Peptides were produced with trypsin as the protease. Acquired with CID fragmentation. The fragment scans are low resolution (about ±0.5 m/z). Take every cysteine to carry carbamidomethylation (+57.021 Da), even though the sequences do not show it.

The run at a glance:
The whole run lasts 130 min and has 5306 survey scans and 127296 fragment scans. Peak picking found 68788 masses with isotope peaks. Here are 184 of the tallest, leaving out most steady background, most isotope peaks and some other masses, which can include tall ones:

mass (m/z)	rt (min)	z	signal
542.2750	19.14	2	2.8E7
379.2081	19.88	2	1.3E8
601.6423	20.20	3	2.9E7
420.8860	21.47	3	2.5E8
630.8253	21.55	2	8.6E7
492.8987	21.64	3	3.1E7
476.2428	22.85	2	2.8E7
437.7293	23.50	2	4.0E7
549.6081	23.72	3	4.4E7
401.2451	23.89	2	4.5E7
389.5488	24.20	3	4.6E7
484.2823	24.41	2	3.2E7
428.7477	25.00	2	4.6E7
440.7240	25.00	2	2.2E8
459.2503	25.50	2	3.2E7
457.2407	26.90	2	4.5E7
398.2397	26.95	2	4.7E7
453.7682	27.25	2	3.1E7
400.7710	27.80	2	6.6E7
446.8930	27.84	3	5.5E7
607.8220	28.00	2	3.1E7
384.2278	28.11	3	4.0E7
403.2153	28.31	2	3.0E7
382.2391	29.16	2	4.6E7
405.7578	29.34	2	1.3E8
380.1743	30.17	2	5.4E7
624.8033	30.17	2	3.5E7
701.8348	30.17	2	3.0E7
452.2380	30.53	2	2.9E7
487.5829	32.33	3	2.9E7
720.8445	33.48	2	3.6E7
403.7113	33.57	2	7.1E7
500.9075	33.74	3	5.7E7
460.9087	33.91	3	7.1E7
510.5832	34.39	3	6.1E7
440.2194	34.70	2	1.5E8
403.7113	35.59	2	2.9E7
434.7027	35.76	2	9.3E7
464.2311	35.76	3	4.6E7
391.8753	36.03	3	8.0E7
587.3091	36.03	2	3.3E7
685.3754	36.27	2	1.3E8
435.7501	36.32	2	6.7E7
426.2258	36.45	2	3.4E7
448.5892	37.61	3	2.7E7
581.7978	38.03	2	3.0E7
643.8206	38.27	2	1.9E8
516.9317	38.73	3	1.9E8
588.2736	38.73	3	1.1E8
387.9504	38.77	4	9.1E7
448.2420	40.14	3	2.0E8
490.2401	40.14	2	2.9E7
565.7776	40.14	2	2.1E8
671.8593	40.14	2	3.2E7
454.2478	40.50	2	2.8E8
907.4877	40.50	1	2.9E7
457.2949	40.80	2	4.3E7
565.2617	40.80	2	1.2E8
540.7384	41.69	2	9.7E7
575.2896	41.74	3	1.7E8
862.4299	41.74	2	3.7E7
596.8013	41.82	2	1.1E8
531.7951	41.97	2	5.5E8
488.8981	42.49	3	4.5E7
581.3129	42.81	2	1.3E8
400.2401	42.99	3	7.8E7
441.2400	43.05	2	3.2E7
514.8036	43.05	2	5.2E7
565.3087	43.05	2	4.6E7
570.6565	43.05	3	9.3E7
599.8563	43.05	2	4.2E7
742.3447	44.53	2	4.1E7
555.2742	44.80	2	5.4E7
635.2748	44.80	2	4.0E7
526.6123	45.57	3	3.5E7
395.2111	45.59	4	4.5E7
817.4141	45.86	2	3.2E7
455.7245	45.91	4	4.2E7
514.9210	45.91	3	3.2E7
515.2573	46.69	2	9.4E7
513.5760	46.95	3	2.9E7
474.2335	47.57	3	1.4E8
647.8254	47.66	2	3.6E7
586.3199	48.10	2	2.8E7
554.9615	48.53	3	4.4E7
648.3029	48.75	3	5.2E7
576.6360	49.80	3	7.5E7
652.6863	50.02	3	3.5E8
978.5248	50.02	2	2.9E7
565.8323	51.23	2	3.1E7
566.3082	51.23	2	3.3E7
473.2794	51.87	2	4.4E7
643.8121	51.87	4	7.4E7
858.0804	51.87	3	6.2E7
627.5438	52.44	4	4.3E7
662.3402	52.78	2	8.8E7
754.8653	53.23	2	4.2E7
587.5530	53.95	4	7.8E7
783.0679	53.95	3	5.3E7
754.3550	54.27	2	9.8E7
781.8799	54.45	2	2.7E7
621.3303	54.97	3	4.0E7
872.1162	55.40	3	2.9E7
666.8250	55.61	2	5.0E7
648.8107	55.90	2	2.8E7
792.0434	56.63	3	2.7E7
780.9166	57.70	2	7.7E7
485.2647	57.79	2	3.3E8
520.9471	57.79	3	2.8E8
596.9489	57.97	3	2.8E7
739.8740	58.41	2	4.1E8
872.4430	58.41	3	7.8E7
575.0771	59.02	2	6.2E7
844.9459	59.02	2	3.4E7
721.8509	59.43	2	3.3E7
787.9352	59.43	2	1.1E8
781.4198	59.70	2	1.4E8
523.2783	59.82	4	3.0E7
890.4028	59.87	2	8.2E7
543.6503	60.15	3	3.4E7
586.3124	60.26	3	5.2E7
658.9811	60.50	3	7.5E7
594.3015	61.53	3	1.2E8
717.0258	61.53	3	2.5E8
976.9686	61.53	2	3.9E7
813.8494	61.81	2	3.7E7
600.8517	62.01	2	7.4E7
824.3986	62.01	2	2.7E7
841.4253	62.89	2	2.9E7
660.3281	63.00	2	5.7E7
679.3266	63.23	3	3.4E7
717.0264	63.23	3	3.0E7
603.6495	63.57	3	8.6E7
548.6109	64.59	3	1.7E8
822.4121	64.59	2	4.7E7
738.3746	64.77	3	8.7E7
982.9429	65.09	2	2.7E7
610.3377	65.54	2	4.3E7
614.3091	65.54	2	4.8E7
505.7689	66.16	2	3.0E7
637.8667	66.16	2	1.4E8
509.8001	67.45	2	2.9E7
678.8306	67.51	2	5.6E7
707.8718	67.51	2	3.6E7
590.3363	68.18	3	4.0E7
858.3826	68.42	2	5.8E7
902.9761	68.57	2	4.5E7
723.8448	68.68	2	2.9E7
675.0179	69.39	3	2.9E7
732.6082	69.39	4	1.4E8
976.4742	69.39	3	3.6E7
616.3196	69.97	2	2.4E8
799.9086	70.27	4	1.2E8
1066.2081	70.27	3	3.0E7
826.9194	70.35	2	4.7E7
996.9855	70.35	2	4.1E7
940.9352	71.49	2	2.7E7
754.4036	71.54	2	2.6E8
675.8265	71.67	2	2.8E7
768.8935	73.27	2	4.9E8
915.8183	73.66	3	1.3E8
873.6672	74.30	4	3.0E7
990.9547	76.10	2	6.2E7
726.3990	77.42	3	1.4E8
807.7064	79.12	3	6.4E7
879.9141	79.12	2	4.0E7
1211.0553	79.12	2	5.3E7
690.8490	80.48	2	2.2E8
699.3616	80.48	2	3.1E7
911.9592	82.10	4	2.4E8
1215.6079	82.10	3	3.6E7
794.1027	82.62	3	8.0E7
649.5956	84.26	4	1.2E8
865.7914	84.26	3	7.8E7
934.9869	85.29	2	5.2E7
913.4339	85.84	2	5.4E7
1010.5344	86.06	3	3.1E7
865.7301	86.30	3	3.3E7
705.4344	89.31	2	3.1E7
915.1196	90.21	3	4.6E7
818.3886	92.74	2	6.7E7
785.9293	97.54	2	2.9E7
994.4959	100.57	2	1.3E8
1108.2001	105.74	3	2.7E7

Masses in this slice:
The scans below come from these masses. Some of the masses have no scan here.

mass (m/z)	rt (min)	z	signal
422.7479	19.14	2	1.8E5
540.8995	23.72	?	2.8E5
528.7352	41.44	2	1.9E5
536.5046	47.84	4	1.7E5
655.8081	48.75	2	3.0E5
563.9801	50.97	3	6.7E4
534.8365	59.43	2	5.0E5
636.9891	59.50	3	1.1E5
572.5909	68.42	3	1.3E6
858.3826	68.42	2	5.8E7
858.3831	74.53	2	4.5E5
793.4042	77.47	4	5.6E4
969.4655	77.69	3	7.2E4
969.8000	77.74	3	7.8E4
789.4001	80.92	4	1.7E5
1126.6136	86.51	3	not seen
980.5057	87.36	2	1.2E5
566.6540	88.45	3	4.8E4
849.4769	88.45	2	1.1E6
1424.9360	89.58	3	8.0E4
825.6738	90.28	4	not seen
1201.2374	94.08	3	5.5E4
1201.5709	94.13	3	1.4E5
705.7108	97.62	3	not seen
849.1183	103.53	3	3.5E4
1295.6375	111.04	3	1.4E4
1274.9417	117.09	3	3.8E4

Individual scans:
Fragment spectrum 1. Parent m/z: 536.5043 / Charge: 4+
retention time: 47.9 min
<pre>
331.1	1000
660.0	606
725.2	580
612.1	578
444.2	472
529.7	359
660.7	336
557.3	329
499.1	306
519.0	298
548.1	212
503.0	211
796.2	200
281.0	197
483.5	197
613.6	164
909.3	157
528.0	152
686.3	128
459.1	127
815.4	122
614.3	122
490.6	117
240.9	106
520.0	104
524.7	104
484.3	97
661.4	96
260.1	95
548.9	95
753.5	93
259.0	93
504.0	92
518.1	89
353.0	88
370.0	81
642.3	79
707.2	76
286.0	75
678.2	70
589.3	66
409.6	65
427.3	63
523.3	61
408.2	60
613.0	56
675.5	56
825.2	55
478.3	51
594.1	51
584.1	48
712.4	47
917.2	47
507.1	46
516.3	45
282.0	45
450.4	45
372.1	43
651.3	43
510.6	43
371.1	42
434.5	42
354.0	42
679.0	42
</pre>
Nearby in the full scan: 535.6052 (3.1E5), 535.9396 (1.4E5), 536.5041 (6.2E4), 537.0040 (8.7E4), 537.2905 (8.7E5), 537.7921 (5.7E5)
Proposed peptides: {"KMEGDLNEMEIQLNHAN(deam)R": "55%", "KMEGDLNEMEIQLN(deam)HANR": "40%"}
Annotation for the first candidate: 725.2 (y_6) | 612.1 (y_5) | 548.1 (y_9++) | 524.7 (b_9++) | 260.1 (b_2) | 427.3 (y_7++) | 613.0 (y_5 isotope)

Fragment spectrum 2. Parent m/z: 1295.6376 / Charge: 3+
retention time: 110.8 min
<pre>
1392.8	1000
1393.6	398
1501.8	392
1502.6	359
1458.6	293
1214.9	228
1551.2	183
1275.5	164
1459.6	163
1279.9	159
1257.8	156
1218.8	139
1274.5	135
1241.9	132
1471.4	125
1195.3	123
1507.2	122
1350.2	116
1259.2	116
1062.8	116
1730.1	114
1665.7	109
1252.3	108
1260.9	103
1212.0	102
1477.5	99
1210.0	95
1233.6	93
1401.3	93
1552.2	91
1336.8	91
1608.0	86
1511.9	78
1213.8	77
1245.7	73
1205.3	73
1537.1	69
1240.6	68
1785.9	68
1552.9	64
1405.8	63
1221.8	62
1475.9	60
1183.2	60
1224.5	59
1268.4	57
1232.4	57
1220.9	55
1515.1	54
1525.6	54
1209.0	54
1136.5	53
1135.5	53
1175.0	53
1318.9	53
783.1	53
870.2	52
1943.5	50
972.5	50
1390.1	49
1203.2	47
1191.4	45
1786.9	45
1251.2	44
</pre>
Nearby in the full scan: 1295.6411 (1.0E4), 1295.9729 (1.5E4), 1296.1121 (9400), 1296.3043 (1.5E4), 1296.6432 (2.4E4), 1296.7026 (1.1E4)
Proposed peptides: {"LQAIEDLVSMPDIFMDTSYAIAMHFNLSTSQVPAK at M+1": "90%"}
Annotation: 1392.8 (y_25++) | 1501.8 (y_27++) | 1458.6 (y_26++) | 1551.2 (y_28++) | 1257.8 (y_34+++) | 1730.1 (y_31++) | 1665.7 (y_30++) | 1477.5 (b_26++) | 1608.0 (y_29++)

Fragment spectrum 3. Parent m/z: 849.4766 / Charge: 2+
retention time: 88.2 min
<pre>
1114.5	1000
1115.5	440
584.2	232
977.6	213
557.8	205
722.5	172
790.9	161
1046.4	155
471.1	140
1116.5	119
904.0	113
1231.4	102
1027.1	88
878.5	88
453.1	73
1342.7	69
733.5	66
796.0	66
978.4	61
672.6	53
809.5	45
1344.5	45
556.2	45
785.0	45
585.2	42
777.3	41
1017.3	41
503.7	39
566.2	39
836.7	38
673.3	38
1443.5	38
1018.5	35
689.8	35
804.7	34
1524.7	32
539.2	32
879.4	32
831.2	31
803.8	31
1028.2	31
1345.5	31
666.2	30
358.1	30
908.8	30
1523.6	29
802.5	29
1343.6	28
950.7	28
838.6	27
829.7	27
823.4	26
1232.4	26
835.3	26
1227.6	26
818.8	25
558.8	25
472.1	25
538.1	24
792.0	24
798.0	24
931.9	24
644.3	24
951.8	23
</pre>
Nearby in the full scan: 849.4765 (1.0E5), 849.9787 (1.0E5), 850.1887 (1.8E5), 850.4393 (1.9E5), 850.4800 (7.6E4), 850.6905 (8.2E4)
Proposed peptides: {"ELIDLPPFEIVTGVR": "99%"}
Annotation: 1114.5 (y_10) | 1115.5 (y_10 isotope) | 584.2 (b_5) | 557.8 (y_10++) | 471.1 (b_4) | 453.1 (b_4-H2O) | 1342.7 (y_12) | 556.2 (a_5) | 785.0 (y_14++) | 585.2 (b_5 isotope) | 1017.3 (y_9) | 566.2 (b_5-H2O) | 1524.7 (b_14 isotope) | 1523.6 (b_14) | 1343.6 (y_12 isotope) | 1227.6 (y_11) | 472.1 (b_4 isotope) | 644.3 (y_6)

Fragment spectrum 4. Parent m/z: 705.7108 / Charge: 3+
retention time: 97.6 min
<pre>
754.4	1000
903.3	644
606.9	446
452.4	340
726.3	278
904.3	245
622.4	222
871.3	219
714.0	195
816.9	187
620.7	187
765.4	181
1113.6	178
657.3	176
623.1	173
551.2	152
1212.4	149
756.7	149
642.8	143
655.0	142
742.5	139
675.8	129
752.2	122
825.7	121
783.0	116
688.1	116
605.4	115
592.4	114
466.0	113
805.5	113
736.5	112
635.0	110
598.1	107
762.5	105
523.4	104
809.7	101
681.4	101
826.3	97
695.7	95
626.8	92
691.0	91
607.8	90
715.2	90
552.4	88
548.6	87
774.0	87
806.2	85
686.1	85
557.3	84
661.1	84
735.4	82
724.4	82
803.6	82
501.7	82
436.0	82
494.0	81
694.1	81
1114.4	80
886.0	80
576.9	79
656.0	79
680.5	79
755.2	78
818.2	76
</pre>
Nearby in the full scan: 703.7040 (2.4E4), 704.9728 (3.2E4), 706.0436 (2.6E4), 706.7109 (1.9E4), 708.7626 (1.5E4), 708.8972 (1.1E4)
Proposed peptides: {"LEMPSSLLLEVPALADFNR": "90%"}
Annotation: 903.3 (y_8) | 606.9 (b_11++) | 452.4 (y_8++) | 904.3 (y_8 isotope) | 622.4 (y_5) | 871.3 (b_8 or y_16++) | 1113.6 (b_10) | 551.2 (y_4) | 783.0 (b_15++) | 691.0 (b_13++) | 806.2 (y_7) | 557.3 (b_10++ or y_10-H2O++) | 735.4 (y_6) | 501.7 (y_9++) | 436.0 (y_3) | 1114.4 (b_10 isotope)

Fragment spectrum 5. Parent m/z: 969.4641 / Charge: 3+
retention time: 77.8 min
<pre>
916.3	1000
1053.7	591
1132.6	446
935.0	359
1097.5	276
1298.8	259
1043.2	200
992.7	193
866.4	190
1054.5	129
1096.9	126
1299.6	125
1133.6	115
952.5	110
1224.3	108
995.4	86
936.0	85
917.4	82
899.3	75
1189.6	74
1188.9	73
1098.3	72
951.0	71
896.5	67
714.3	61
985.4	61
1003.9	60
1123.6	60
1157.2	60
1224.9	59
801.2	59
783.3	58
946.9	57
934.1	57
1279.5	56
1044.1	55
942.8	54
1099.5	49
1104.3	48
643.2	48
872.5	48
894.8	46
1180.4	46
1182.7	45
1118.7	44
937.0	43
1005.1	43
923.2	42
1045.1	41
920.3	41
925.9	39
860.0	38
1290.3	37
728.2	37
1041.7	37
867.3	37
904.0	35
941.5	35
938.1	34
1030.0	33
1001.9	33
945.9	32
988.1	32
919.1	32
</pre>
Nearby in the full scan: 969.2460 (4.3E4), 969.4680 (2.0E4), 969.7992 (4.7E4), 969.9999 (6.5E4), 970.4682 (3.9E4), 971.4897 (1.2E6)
Proposed peptides: {"SELEAIASPPAETHVFTVEDFDAFQR": "90%"}
Annotation: 1053.7 (y_18++) | 1132.6 (y_20++) | 1097.5 (y_19++) | 995.4 (b_10) | 714.3 (b_7) | 643.2 (b_6)

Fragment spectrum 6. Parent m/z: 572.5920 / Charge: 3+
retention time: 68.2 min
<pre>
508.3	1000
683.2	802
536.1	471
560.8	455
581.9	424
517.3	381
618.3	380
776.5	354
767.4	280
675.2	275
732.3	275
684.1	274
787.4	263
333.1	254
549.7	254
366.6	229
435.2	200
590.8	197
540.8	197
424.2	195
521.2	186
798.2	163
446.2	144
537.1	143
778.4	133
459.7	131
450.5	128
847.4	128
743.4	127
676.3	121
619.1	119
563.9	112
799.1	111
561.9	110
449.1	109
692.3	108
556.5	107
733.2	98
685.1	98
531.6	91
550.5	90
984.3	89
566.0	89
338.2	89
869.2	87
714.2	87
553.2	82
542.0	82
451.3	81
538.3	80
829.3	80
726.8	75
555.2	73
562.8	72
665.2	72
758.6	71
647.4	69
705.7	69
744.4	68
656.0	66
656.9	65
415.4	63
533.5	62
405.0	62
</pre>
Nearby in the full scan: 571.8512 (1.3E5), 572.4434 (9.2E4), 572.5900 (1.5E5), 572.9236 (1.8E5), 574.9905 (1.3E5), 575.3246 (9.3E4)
Proposed peptides: {"AAFDMFDADGGGDISVK": "99%"}
Annotation: 508.3 (y_11-H2O++) | 683.2 (b_6) | 536.1 (b_5) | 581.9 (y_12-H2O++) | 517.3 (y_11++) | 618.3 (y_6) | 776.5 (b_16-H2O++) | 675.2 (y_7) | 732.3 (y_8) | 684.1 (b_6 isotope) | 787.4 (y_15++) | 333.1 (y_3) | 549.7 (b_11++) | 366.6 (y_8++) | 435.2 (b_8++) | 590.8 (y_12++) | 424.2 (y_9++) | 521.2 (b_10++) | 798.2 (b_7) | 446.2 (y_4) | 537.1 (b_5 isotope) | 459.7 (y_10++) | 847.4 (y_9) | 676.3 (y_7 isotope) | 619.1 (y_6 isotope) | 692.3 (b_14++) | 733.2 (y_8 isotope) | 984.3 (b_9) | 338.2 (y_7++) | 869.2 (b_8) | 829.3 (y_9-H2O) | 726.8 (b_15-H2O++) | 665.2 (b_6-H2O) | 647.4 (y_13-H2O++) | 405.0 (b_4)

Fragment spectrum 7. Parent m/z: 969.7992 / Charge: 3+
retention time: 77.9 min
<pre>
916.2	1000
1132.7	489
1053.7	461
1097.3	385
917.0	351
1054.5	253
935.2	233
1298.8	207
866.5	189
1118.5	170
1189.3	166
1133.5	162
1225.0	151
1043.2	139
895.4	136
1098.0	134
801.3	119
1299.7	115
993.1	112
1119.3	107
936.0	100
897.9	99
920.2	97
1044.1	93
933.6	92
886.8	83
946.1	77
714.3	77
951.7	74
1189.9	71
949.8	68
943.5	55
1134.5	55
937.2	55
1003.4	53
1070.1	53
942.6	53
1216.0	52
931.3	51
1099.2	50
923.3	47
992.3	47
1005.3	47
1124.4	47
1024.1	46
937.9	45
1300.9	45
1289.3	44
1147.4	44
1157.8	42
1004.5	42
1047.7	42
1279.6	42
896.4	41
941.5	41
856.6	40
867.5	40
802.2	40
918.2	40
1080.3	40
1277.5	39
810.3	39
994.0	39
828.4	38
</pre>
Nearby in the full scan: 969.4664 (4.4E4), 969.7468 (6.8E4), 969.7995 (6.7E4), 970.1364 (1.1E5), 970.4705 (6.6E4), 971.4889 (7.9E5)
Proposed peptides: no confident match

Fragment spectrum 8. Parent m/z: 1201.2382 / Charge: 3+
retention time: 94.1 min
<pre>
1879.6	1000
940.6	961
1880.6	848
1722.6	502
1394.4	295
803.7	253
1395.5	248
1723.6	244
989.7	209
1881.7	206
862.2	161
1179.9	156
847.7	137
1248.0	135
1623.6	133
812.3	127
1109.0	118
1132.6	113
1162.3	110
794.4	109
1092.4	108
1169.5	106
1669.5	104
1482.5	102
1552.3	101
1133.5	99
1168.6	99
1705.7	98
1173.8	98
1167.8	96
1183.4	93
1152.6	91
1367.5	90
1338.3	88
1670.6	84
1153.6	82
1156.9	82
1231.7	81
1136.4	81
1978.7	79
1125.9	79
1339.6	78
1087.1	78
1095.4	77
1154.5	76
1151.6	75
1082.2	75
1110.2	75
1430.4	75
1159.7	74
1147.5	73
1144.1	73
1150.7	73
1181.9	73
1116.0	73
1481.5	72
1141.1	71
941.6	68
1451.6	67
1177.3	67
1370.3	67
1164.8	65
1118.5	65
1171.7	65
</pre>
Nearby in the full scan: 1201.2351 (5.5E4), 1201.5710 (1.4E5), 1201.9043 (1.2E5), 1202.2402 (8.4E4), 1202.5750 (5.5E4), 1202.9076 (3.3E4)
Proposed peptides: {"EGREFDYVINDLTAVPISTSPEEDSTWDFLR": "90%"}
Annotation: 1879.6 (y_16) | 940.6 (y_16++) | 1880.6 (y_16 isotope) | 1722.6 (b_15) | 1394.4 (y_11) | 1395.5 (y_11 isotope) | 1723.6 (b_15 isotope) | 989.7 (y_17++) | 862.2 (b_15++) | 1623.6 (b_14) | 812.3 (b_14++) | 1132.6 (y_20++) | 1092.4 (b_9-NH3) | 1669.5 (y_14) | 1338.3 (b_11) | 1670.6 (y_14 isotope) | 1978.7 (y_17) | 1339.6 (b_24++) | 1095.4 (b_20-H2O++) | 1144.1 (b_21-H2O++) | 1481.5 (y_12) | 1451.6 (b_12)

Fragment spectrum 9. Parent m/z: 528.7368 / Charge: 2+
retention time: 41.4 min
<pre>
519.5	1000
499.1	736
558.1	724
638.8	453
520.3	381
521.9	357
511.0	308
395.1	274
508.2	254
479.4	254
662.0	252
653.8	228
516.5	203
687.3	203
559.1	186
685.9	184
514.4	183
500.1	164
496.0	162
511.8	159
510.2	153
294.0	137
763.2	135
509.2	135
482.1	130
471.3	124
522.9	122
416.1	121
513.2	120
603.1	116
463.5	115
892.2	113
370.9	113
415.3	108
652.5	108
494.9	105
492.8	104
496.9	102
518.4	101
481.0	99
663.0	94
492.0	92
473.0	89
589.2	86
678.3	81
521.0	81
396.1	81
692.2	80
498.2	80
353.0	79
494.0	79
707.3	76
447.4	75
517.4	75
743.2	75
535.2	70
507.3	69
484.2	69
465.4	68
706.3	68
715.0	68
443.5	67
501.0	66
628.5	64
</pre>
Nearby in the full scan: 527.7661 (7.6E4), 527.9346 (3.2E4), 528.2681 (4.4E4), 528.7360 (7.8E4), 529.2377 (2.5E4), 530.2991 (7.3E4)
Proposed peptides: {"(pyro)-QDSGQYTFK": "99%"}
Annotation: 519.5 (parent-H2O++) | 499.1 (b_5) | 558.1 (y_4) | 395.1 (y_3) | 559.1 (y_4 isotope) | 500.1 (b_5 isotope) | 294.0 (y_2) | 763.2 (b_7) | 892.2 (b_8-H2O) | 370.9 (b_4) | 481.0 (b_5-H2O) | 396.1 (y_3 isotope) | 353.0 (b_4-H2O) | 743.2 (y_6)

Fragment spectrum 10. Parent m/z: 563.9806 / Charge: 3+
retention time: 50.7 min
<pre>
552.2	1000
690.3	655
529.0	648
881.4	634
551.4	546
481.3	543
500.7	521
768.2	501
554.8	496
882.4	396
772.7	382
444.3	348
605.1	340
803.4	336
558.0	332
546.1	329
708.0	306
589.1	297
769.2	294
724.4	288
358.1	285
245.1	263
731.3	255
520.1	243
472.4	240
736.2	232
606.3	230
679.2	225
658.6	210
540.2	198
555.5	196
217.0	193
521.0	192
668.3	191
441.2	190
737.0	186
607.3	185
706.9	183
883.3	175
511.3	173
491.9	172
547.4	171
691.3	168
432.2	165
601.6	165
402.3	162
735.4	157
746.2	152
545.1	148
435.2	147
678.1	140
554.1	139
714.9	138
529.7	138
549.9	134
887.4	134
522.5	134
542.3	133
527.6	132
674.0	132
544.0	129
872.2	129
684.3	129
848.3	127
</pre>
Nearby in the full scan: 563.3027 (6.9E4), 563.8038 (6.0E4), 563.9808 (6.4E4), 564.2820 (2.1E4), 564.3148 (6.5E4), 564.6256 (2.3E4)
Proposed peptides: {"KVGEATETALTTLVEK": "99%"}
Annotation: 690.3 (y_6) | 551.4 (b_11++) | 500.7 (b_10++) | 772.7 (b_15++) | 444.3 (b_9++) | 803.4 (y_7) | 558.0 (parent-H2O+++) | 708.0 (b_14++) | 589.1 (y_5) | 358.1 (b_7++ or y_3-NH3) | 658.6 (b_13++) | 691.3 (y_6 isotope) | 601.6 (b_12++) | 402.3 (y_7++) | 887.4 (b_9)

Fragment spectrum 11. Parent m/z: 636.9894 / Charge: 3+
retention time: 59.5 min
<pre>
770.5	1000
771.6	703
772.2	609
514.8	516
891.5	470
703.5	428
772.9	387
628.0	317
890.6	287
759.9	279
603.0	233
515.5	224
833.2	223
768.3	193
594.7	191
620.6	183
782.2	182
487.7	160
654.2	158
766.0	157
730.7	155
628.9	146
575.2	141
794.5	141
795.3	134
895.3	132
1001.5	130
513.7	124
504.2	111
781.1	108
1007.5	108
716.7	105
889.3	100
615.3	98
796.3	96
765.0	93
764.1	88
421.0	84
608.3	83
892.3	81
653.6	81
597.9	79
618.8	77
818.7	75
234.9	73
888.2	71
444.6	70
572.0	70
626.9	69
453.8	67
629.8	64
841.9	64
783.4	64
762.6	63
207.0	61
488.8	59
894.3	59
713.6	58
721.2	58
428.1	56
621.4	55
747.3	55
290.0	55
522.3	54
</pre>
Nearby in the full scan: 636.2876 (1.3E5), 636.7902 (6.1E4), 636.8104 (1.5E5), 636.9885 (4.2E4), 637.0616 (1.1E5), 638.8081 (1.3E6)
Proposed peptides: no peptide assigned

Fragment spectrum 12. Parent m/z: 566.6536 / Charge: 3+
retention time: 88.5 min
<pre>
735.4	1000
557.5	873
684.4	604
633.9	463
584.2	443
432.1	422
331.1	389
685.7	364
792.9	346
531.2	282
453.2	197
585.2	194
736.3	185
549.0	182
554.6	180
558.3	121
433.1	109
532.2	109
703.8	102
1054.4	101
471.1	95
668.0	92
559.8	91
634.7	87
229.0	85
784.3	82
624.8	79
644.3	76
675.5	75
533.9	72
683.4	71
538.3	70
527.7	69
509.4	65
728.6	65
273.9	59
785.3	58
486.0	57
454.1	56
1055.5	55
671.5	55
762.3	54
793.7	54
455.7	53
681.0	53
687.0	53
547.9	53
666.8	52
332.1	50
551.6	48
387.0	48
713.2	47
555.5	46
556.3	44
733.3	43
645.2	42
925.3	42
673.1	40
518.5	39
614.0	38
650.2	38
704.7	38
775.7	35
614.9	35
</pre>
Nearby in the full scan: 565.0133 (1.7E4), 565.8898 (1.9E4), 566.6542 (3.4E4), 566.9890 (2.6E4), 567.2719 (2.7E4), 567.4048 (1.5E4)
Same neutral mass as scan 3, at another charge and at about the same time. Recurring here: that scan's b_4, y_6 and y_10++.
Proposed peptides: {"ELIDLPPFEIVTGVR": "99%"}
Annotation: 557.5 (y_10++) | 684.4 (b_12++) | 633.9 (b_11++) | 584.2 (b_5 or b_10++) | 432.1 (y_4) | 331.1 (y_3) | 531.2 (y_5) | 453.2 (b_4-H2O) | 433.1 (y_4 isotope) | 532.2 (y_5 isotope) | 703.8 (b_13-H2O++) | 1054.4 (b_9) | 471.1 (b_4) | 624.8 (b_11-H2O++) | 644.3 (y_6) | 527.7 (b_9++) | 509.4 (y_9++) | 454.1 (b_4-H2O isotope) | 1055.5 (b_9 isotope) | 762.3 (b_14++) | 387.0 (y_7++) | 645.2 (y_6 isotope)

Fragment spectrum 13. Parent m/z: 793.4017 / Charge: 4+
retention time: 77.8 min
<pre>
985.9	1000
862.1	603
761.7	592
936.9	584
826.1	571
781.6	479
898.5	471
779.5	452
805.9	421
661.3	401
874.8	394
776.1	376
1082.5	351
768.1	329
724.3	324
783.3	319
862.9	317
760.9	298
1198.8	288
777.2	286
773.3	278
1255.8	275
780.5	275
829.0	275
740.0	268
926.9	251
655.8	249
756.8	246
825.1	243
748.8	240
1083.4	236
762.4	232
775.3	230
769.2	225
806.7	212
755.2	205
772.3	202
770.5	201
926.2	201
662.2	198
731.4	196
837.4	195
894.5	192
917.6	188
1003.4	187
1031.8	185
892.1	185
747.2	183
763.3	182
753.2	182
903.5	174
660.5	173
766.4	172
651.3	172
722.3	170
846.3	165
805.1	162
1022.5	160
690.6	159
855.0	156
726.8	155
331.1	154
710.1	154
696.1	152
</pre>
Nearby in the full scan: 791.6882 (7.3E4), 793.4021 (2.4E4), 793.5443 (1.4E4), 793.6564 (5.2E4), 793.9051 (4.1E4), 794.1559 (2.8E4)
Proposed peptides: {"TNFDAFPDKVAIQLN(deam)DTHPSLAIPELM(ox)R": "40%"}
Annotation: 985.9 (y_26+++) | 936.9 (y_25+++) | 826.1 (y_22+++) | 898.5 (y_24+++) | 805.9 (y_14++) | 661.3 (y_5) | 874.8 (y_23+++) | 776.1 (b_21+++) | 724.3 (b_13++) | 1255.8 (b_23++) | 926.9 (y_16++) | 655.8 (y_17+++) | 775.3 (b_7-H2O) | 755.2 (y_20+++) | 662.2 (y_5 isotope) | 660.5 (b_12++) | 696.1 (b_6)

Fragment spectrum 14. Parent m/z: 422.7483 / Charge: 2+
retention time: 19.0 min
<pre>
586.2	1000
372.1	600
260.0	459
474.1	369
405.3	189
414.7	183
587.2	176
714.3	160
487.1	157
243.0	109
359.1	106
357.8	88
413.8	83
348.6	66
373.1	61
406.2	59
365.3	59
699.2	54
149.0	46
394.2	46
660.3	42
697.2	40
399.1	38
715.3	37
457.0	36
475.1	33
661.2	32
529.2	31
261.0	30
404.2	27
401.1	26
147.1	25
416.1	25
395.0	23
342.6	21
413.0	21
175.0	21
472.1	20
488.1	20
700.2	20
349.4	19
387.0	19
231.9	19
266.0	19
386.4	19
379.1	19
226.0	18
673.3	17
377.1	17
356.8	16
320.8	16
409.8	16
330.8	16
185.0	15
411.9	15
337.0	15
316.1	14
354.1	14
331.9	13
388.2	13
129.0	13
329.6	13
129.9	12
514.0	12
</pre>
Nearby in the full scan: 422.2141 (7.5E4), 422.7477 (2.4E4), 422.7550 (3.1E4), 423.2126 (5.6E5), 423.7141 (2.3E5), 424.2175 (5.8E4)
Proposed peptides: {"KNDNLLK": "55%"}
Annotation: 260.0 (y_2) | 487.1 (y_4) | 243.0 (b_2) | 359.1 (y_6++) | 413.8 (parent-H2O++) | 373.1 (y_3) | 699.2 (y_6-NH3) | 147.1 (y_1) | 472.1 (b_4) | 488.1 (y_4 isotope) | 700.2 (y_6-NH3 isotope)

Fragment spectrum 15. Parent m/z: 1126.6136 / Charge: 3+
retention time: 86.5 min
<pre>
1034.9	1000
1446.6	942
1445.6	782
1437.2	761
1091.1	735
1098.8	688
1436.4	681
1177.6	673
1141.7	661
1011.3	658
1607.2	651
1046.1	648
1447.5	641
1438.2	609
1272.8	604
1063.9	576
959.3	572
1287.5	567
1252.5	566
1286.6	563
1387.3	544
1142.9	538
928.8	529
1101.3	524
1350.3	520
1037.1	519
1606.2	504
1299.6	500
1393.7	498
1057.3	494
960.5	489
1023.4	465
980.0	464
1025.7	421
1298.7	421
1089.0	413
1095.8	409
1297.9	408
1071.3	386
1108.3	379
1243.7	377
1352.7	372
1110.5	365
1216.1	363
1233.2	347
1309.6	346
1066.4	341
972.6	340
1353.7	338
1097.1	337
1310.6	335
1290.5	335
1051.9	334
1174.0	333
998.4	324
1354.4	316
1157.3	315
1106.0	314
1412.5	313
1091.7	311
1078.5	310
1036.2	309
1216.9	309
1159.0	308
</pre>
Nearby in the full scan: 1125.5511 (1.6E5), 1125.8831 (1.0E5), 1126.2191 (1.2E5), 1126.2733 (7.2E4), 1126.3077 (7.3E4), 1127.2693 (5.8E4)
Proposed peptides: not identified

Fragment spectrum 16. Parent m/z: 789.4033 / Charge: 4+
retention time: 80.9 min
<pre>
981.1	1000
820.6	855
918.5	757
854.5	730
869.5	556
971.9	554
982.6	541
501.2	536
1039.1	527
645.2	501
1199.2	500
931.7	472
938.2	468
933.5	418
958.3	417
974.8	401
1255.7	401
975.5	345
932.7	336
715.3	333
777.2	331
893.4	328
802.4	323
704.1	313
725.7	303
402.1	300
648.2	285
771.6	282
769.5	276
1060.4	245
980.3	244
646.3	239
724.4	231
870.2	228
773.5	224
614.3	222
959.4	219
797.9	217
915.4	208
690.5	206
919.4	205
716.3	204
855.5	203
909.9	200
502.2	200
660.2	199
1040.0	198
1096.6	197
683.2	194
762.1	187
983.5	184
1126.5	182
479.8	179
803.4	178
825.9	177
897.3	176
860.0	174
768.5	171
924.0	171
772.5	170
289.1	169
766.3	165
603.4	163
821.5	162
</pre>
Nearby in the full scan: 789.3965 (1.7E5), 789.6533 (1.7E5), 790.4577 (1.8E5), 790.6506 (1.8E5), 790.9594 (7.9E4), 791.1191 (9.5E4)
Proposed peptides: {"TNFDAFPDKVAIQLN(deam)DTHPSLAIPELMR": "85%"}
Annotation: 820.6 (y_22+++) | 918.5 (y_16++) | 854.5 (y_15++) | 869.5 (y_23+++) | 645.2 (y_5) | 1199.2 (b_22++) | 931.7 (y_25+++) | 1255.7 (b_23++) | 975.5 (y_17++) | 893.4 (y_24+++) | 1060.4 (y_19++) | 646.3 (y_5 isotope) | 724.4 (b_13++) | 797.9 (y_14++) | 660.2 (b_12++) | 1126.5 (y_10) | 289.1 (y_2-NH3)

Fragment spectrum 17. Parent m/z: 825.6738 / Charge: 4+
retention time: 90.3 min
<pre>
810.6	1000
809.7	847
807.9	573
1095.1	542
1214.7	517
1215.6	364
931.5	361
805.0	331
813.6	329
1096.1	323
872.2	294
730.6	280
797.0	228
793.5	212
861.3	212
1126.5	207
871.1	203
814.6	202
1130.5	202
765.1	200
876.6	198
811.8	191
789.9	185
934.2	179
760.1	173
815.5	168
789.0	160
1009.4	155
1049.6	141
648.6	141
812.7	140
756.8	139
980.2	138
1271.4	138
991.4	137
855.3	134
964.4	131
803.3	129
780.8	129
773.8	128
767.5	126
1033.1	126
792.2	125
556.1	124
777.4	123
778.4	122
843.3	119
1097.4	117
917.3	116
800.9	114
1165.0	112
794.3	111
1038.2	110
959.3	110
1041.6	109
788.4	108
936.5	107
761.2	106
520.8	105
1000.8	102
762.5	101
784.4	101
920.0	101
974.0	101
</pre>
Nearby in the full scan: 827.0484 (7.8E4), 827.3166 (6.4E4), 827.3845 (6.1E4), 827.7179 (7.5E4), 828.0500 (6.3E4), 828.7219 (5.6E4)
Proposed peptides: {"DADAEIEGAPAAPLDVVSLDANKDYIIISWK": "90%"}
Annotation: 810.6 (y_22+++) | 1095.1 (y_19++) | 1214.7 (y_22++) | 872.2 (b_9) | 861.3 (b_18++) | 1130.5 (y_20++) | 1271.4 (b_25++)

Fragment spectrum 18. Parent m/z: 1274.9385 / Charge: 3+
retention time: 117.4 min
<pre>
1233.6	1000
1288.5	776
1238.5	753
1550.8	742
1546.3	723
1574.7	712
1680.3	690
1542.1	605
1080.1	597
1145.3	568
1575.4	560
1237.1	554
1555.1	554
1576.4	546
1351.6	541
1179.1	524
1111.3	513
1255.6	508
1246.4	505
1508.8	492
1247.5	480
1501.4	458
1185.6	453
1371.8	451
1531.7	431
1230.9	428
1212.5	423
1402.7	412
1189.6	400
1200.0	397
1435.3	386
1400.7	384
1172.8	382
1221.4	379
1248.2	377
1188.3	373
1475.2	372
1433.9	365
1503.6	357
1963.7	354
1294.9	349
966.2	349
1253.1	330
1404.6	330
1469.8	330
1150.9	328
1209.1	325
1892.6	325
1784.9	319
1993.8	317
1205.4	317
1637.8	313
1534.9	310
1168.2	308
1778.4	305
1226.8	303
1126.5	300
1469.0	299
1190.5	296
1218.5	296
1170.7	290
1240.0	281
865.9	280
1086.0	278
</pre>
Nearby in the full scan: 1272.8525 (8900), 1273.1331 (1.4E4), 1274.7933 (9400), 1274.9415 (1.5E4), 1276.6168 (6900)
Proposed peptides: {"SLSVSSLPGLEDWEDEFDPENAVLFEVAWEVANK at M+1": "15%", "SLSVSSLPGLEDWEDEFDPEN(deam)AVLFEVAWEVANK": "10%"}
Annotation for the first candidate: 1574.7 (y_27++) | 1185.6 (b_12) | 1371.8 (b_13) | 1503.6 (b_27++) | 966.2 (y_17++) | 1404.6 (y_12)

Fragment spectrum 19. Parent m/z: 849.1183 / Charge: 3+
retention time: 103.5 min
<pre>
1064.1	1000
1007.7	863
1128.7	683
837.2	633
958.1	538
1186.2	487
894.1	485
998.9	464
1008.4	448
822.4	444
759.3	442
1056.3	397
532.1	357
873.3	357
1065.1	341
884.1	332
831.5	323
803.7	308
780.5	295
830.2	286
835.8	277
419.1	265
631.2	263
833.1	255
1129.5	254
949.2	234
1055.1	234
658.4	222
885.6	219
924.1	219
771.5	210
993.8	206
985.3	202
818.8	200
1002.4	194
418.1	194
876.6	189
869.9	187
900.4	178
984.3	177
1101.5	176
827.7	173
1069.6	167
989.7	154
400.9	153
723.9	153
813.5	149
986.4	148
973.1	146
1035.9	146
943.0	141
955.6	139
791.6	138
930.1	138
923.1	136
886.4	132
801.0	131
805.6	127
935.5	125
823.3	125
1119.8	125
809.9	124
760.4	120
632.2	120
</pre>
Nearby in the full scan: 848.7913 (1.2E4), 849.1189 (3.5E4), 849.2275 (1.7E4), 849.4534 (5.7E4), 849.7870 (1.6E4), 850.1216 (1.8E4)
Proposed peptides: {"ELFLKEEISLLEDLNQVIEN(deam)R": "98%"}
Annotation: 1064.1 (b_18++) | 1007.7 (b_17++) | 1128.7 (b_19++) | 837.2 (b_14++) | 958.1 (y_16++ or b_16++) | 1186.2 (b_20++) | 894.1 (b_15++) | 759.3 (y_6) | 532.1 (y_4) | 873.3 (y_7) | 780.5 (b_13++) | 419.1 (y_3) | 631.2 (y_5) | 1055.1 (b_18-H2O++) | 658.4 (b_11++) | 771.5 (b_13-H2O++) | 1002.4 (b_8) | 1101.5 (y_9) | 986.4 (y_8) | 760.4 (y_6 isotope) | 632.2 (y_5 isotope)

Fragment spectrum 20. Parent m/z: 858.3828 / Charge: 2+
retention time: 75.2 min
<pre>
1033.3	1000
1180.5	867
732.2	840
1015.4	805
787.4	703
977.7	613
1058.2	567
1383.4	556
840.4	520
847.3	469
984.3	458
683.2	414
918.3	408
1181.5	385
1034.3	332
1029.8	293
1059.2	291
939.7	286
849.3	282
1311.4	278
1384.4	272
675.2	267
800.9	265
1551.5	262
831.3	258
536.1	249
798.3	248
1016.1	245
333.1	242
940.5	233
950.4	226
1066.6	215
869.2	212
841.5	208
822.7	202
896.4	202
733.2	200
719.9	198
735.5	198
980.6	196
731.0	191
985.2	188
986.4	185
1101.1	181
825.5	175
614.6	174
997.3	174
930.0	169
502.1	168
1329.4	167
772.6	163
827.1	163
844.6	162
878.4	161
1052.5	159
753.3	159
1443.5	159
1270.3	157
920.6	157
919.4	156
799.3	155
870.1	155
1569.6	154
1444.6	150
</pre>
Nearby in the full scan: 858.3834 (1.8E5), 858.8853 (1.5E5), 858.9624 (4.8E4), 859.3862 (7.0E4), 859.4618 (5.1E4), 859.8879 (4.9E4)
The same neutral mass as scan 6, in a different charge state, but 7 min later. The peaks in common include that scan's b_7, b_8, b_9, y_3, y_7, y_8, y_9 and y_15++.
Proposed peptides: {"AAFDMFDADGGGDISVK": "99%"}
Annotation: 1033.3 (y_11) | 1180.5 (y_12) | 732.2 (y_8) | 787.4 (y_15++) | 1383.4 (b_14) | 847.3 (y_9) | 984.3 (b_9) | 683.2 (b_6) | 918.3 (y_10) | 1181.5 (y_12 isotope) | 1034.3 (y_11 isotope) | 849.3 (parent-H2O++) | 1311.4 (y_13) | 1384.4 (b_14 isotope) | 675.2 (y_7) | 1551.5 (b_16-H2O) | 536.1 (b_5) | 798.3 (b_7) | 333.1 (y_3) | 869.2 (b_8) | 822.7 (y_16++) | 733.2 (y_8 isotope) | 985.2 (b_9 isotope) | 1270.3 (b_13) | 919.4 (y_10 isotope) | 799.3 (b_7 isotope) | 1569.6 (b_16)

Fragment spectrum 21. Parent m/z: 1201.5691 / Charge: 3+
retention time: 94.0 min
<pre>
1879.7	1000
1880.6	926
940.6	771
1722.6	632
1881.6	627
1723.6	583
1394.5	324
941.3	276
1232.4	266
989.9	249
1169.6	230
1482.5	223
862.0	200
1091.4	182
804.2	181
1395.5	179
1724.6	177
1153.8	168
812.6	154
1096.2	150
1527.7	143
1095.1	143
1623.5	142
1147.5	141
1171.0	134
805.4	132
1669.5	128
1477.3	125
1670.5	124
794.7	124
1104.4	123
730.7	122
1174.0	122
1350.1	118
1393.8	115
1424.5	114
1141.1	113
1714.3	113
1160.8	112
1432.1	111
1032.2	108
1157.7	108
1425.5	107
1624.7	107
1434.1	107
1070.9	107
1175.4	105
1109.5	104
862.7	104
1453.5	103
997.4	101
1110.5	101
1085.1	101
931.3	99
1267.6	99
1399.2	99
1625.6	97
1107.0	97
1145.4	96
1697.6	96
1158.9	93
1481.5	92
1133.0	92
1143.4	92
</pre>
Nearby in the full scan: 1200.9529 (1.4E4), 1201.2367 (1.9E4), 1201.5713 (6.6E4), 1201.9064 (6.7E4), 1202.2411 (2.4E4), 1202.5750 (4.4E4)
Proposed peptides: {"EGREFDYVINDLTAVPISTSPEEDSTWDFLR at M+1": "75%"}
Annotation: 1879.7 (y_16) | 1880.6 (y_16 isotope) | 940.6 (y_16++) | 1722.6 (b_15) | 1723.6 (b_15 isotope) | 1394.5 (y_11) | 989.9 (y_17++) | 862.0 (b_15++) | 1395.5 (y_11 isotope) | 812.6 (b_14++) | 1623.5 (b_14) | 1669.5 (y_14) | 1670.5 (y_14 isotope) | 1104.4 (b_20++) | 1424.5 (b_26-H2O++) | 1714.3 (b_30++) | 1624.7 (b_14 isotope) | 1109.5 (b_9) | 1481.5 (y_12)

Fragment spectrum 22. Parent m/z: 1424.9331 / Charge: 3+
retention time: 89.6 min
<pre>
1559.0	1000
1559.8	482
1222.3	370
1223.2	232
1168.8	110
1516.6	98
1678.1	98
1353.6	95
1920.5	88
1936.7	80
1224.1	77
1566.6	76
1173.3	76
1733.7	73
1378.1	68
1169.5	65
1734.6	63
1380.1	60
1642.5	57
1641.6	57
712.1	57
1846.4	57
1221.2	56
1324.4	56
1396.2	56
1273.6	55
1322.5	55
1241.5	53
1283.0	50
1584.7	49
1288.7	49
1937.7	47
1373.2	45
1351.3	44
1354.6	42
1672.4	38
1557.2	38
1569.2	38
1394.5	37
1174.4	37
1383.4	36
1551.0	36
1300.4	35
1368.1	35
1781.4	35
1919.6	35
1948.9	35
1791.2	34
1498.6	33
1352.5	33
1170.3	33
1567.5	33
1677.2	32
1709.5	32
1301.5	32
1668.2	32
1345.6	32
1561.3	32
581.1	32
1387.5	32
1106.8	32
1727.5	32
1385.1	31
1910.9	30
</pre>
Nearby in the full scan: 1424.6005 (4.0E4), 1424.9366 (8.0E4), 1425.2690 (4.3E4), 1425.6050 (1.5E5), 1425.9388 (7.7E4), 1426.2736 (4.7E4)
Proposed peptides: {"EGVMEFLLANHPLDCPICDQGGECDLQDQSMMFGSDR at M+1": "80%"}
Annotation: 1168.8 (y_20++) | 1353.6 (y_23++) | 1936.7 (b_17) | 1566.6 (b_14) | 1173.3 (y_10) | 1733.7 (y_30++) | 1641.6 (y_28++) | 712.1 (y_6) | 1846.4 (b_32++) | 1273.6 (y_22++) | 1241.5 (b_11) | 1584.7 (y_27++) | 1937.7 (b_17 isotope) | 1174.4 (y_10 isotope) | 1567.5 (b_14 isotope) | 1677.2 (y_29++) | 581.1 (y_5)

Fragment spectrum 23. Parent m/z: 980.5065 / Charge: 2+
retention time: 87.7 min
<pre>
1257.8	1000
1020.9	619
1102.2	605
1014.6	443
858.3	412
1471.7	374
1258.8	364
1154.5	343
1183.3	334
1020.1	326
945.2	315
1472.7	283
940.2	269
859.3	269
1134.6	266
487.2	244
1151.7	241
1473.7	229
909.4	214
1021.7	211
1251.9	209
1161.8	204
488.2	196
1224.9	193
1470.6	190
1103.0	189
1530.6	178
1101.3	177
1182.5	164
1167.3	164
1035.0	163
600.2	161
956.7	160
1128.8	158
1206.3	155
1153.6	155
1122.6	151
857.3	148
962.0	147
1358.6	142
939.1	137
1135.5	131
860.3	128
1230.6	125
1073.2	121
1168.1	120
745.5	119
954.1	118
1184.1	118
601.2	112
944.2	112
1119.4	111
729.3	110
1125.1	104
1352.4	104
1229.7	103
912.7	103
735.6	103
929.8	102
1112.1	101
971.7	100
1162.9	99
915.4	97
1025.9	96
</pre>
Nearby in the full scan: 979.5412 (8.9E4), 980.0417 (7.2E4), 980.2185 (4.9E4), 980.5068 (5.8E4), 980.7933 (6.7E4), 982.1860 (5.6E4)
Proposed peptides: no peptide assigned

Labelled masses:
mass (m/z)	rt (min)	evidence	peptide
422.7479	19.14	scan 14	KNDNLLK (uncertain)
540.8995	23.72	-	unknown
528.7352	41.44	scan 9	(pyro)-QDSGQYTFK
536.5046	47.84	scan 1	KMEGDLNEMEIQLNHAN(deam)R (site uncertain)
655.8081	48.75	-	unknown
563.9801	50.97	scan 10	KVGEATETALTTLVEK
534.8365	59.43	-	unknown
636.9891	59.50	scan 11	unknown
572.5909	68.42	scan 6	AAFDMFDADGGGDISVK
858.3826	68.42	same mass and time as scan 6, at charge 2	AAFDMFDADGGGDISVK
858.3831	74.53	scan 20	AAFDMFDADGGGDISVK
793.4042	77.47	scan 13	TNFDAFPDKVAIQLN(deam)DTHPSLAIPELM(ox)R (only a guess)
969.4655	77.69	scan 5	SELEAIASPPAETHVFTVEDFDAFQR
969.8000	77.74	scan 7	unknown
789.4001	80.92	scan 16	TNFDAFPDKVAIQLN(deam)DTHPSLAIPELMR
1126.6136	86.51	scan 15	unknown
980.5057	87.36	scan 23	unknown
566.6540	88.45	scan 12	ELIDLPPFEIVTGVR
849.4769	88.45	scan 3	ELIDLPPFEIVTGVR
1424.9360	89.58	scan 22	EGVMEFLLANHPLDCPICDQGGECDLQDQSMMFGSDR at M+1 (uncertain)
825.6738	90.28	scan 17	DADAEIEGAPAAPLDVVSLDANKDYIIISWK
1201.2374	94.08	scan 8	EGREFDYVINDLTAVPISTSPEEDSTWDFLR
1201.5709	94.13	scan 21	EGREFDYVINDLTAVPISTSPEEDSTWDFLR at M+1 (uncertain)
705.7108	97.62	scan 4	LEMPSSLLLEVPALADFNR
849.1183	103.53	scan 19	ELFLKEEISLLEDLNQVIEN(deam)R
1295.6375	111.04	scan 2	LQAIEDLVSMPDIFMDTSYAIAMHFNLSTSQVPAK at M+1
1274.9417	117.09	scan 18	SLSVSSLPGLEDWEDEFDPENAVLFEVAWEVANK at M+1 (only a guess)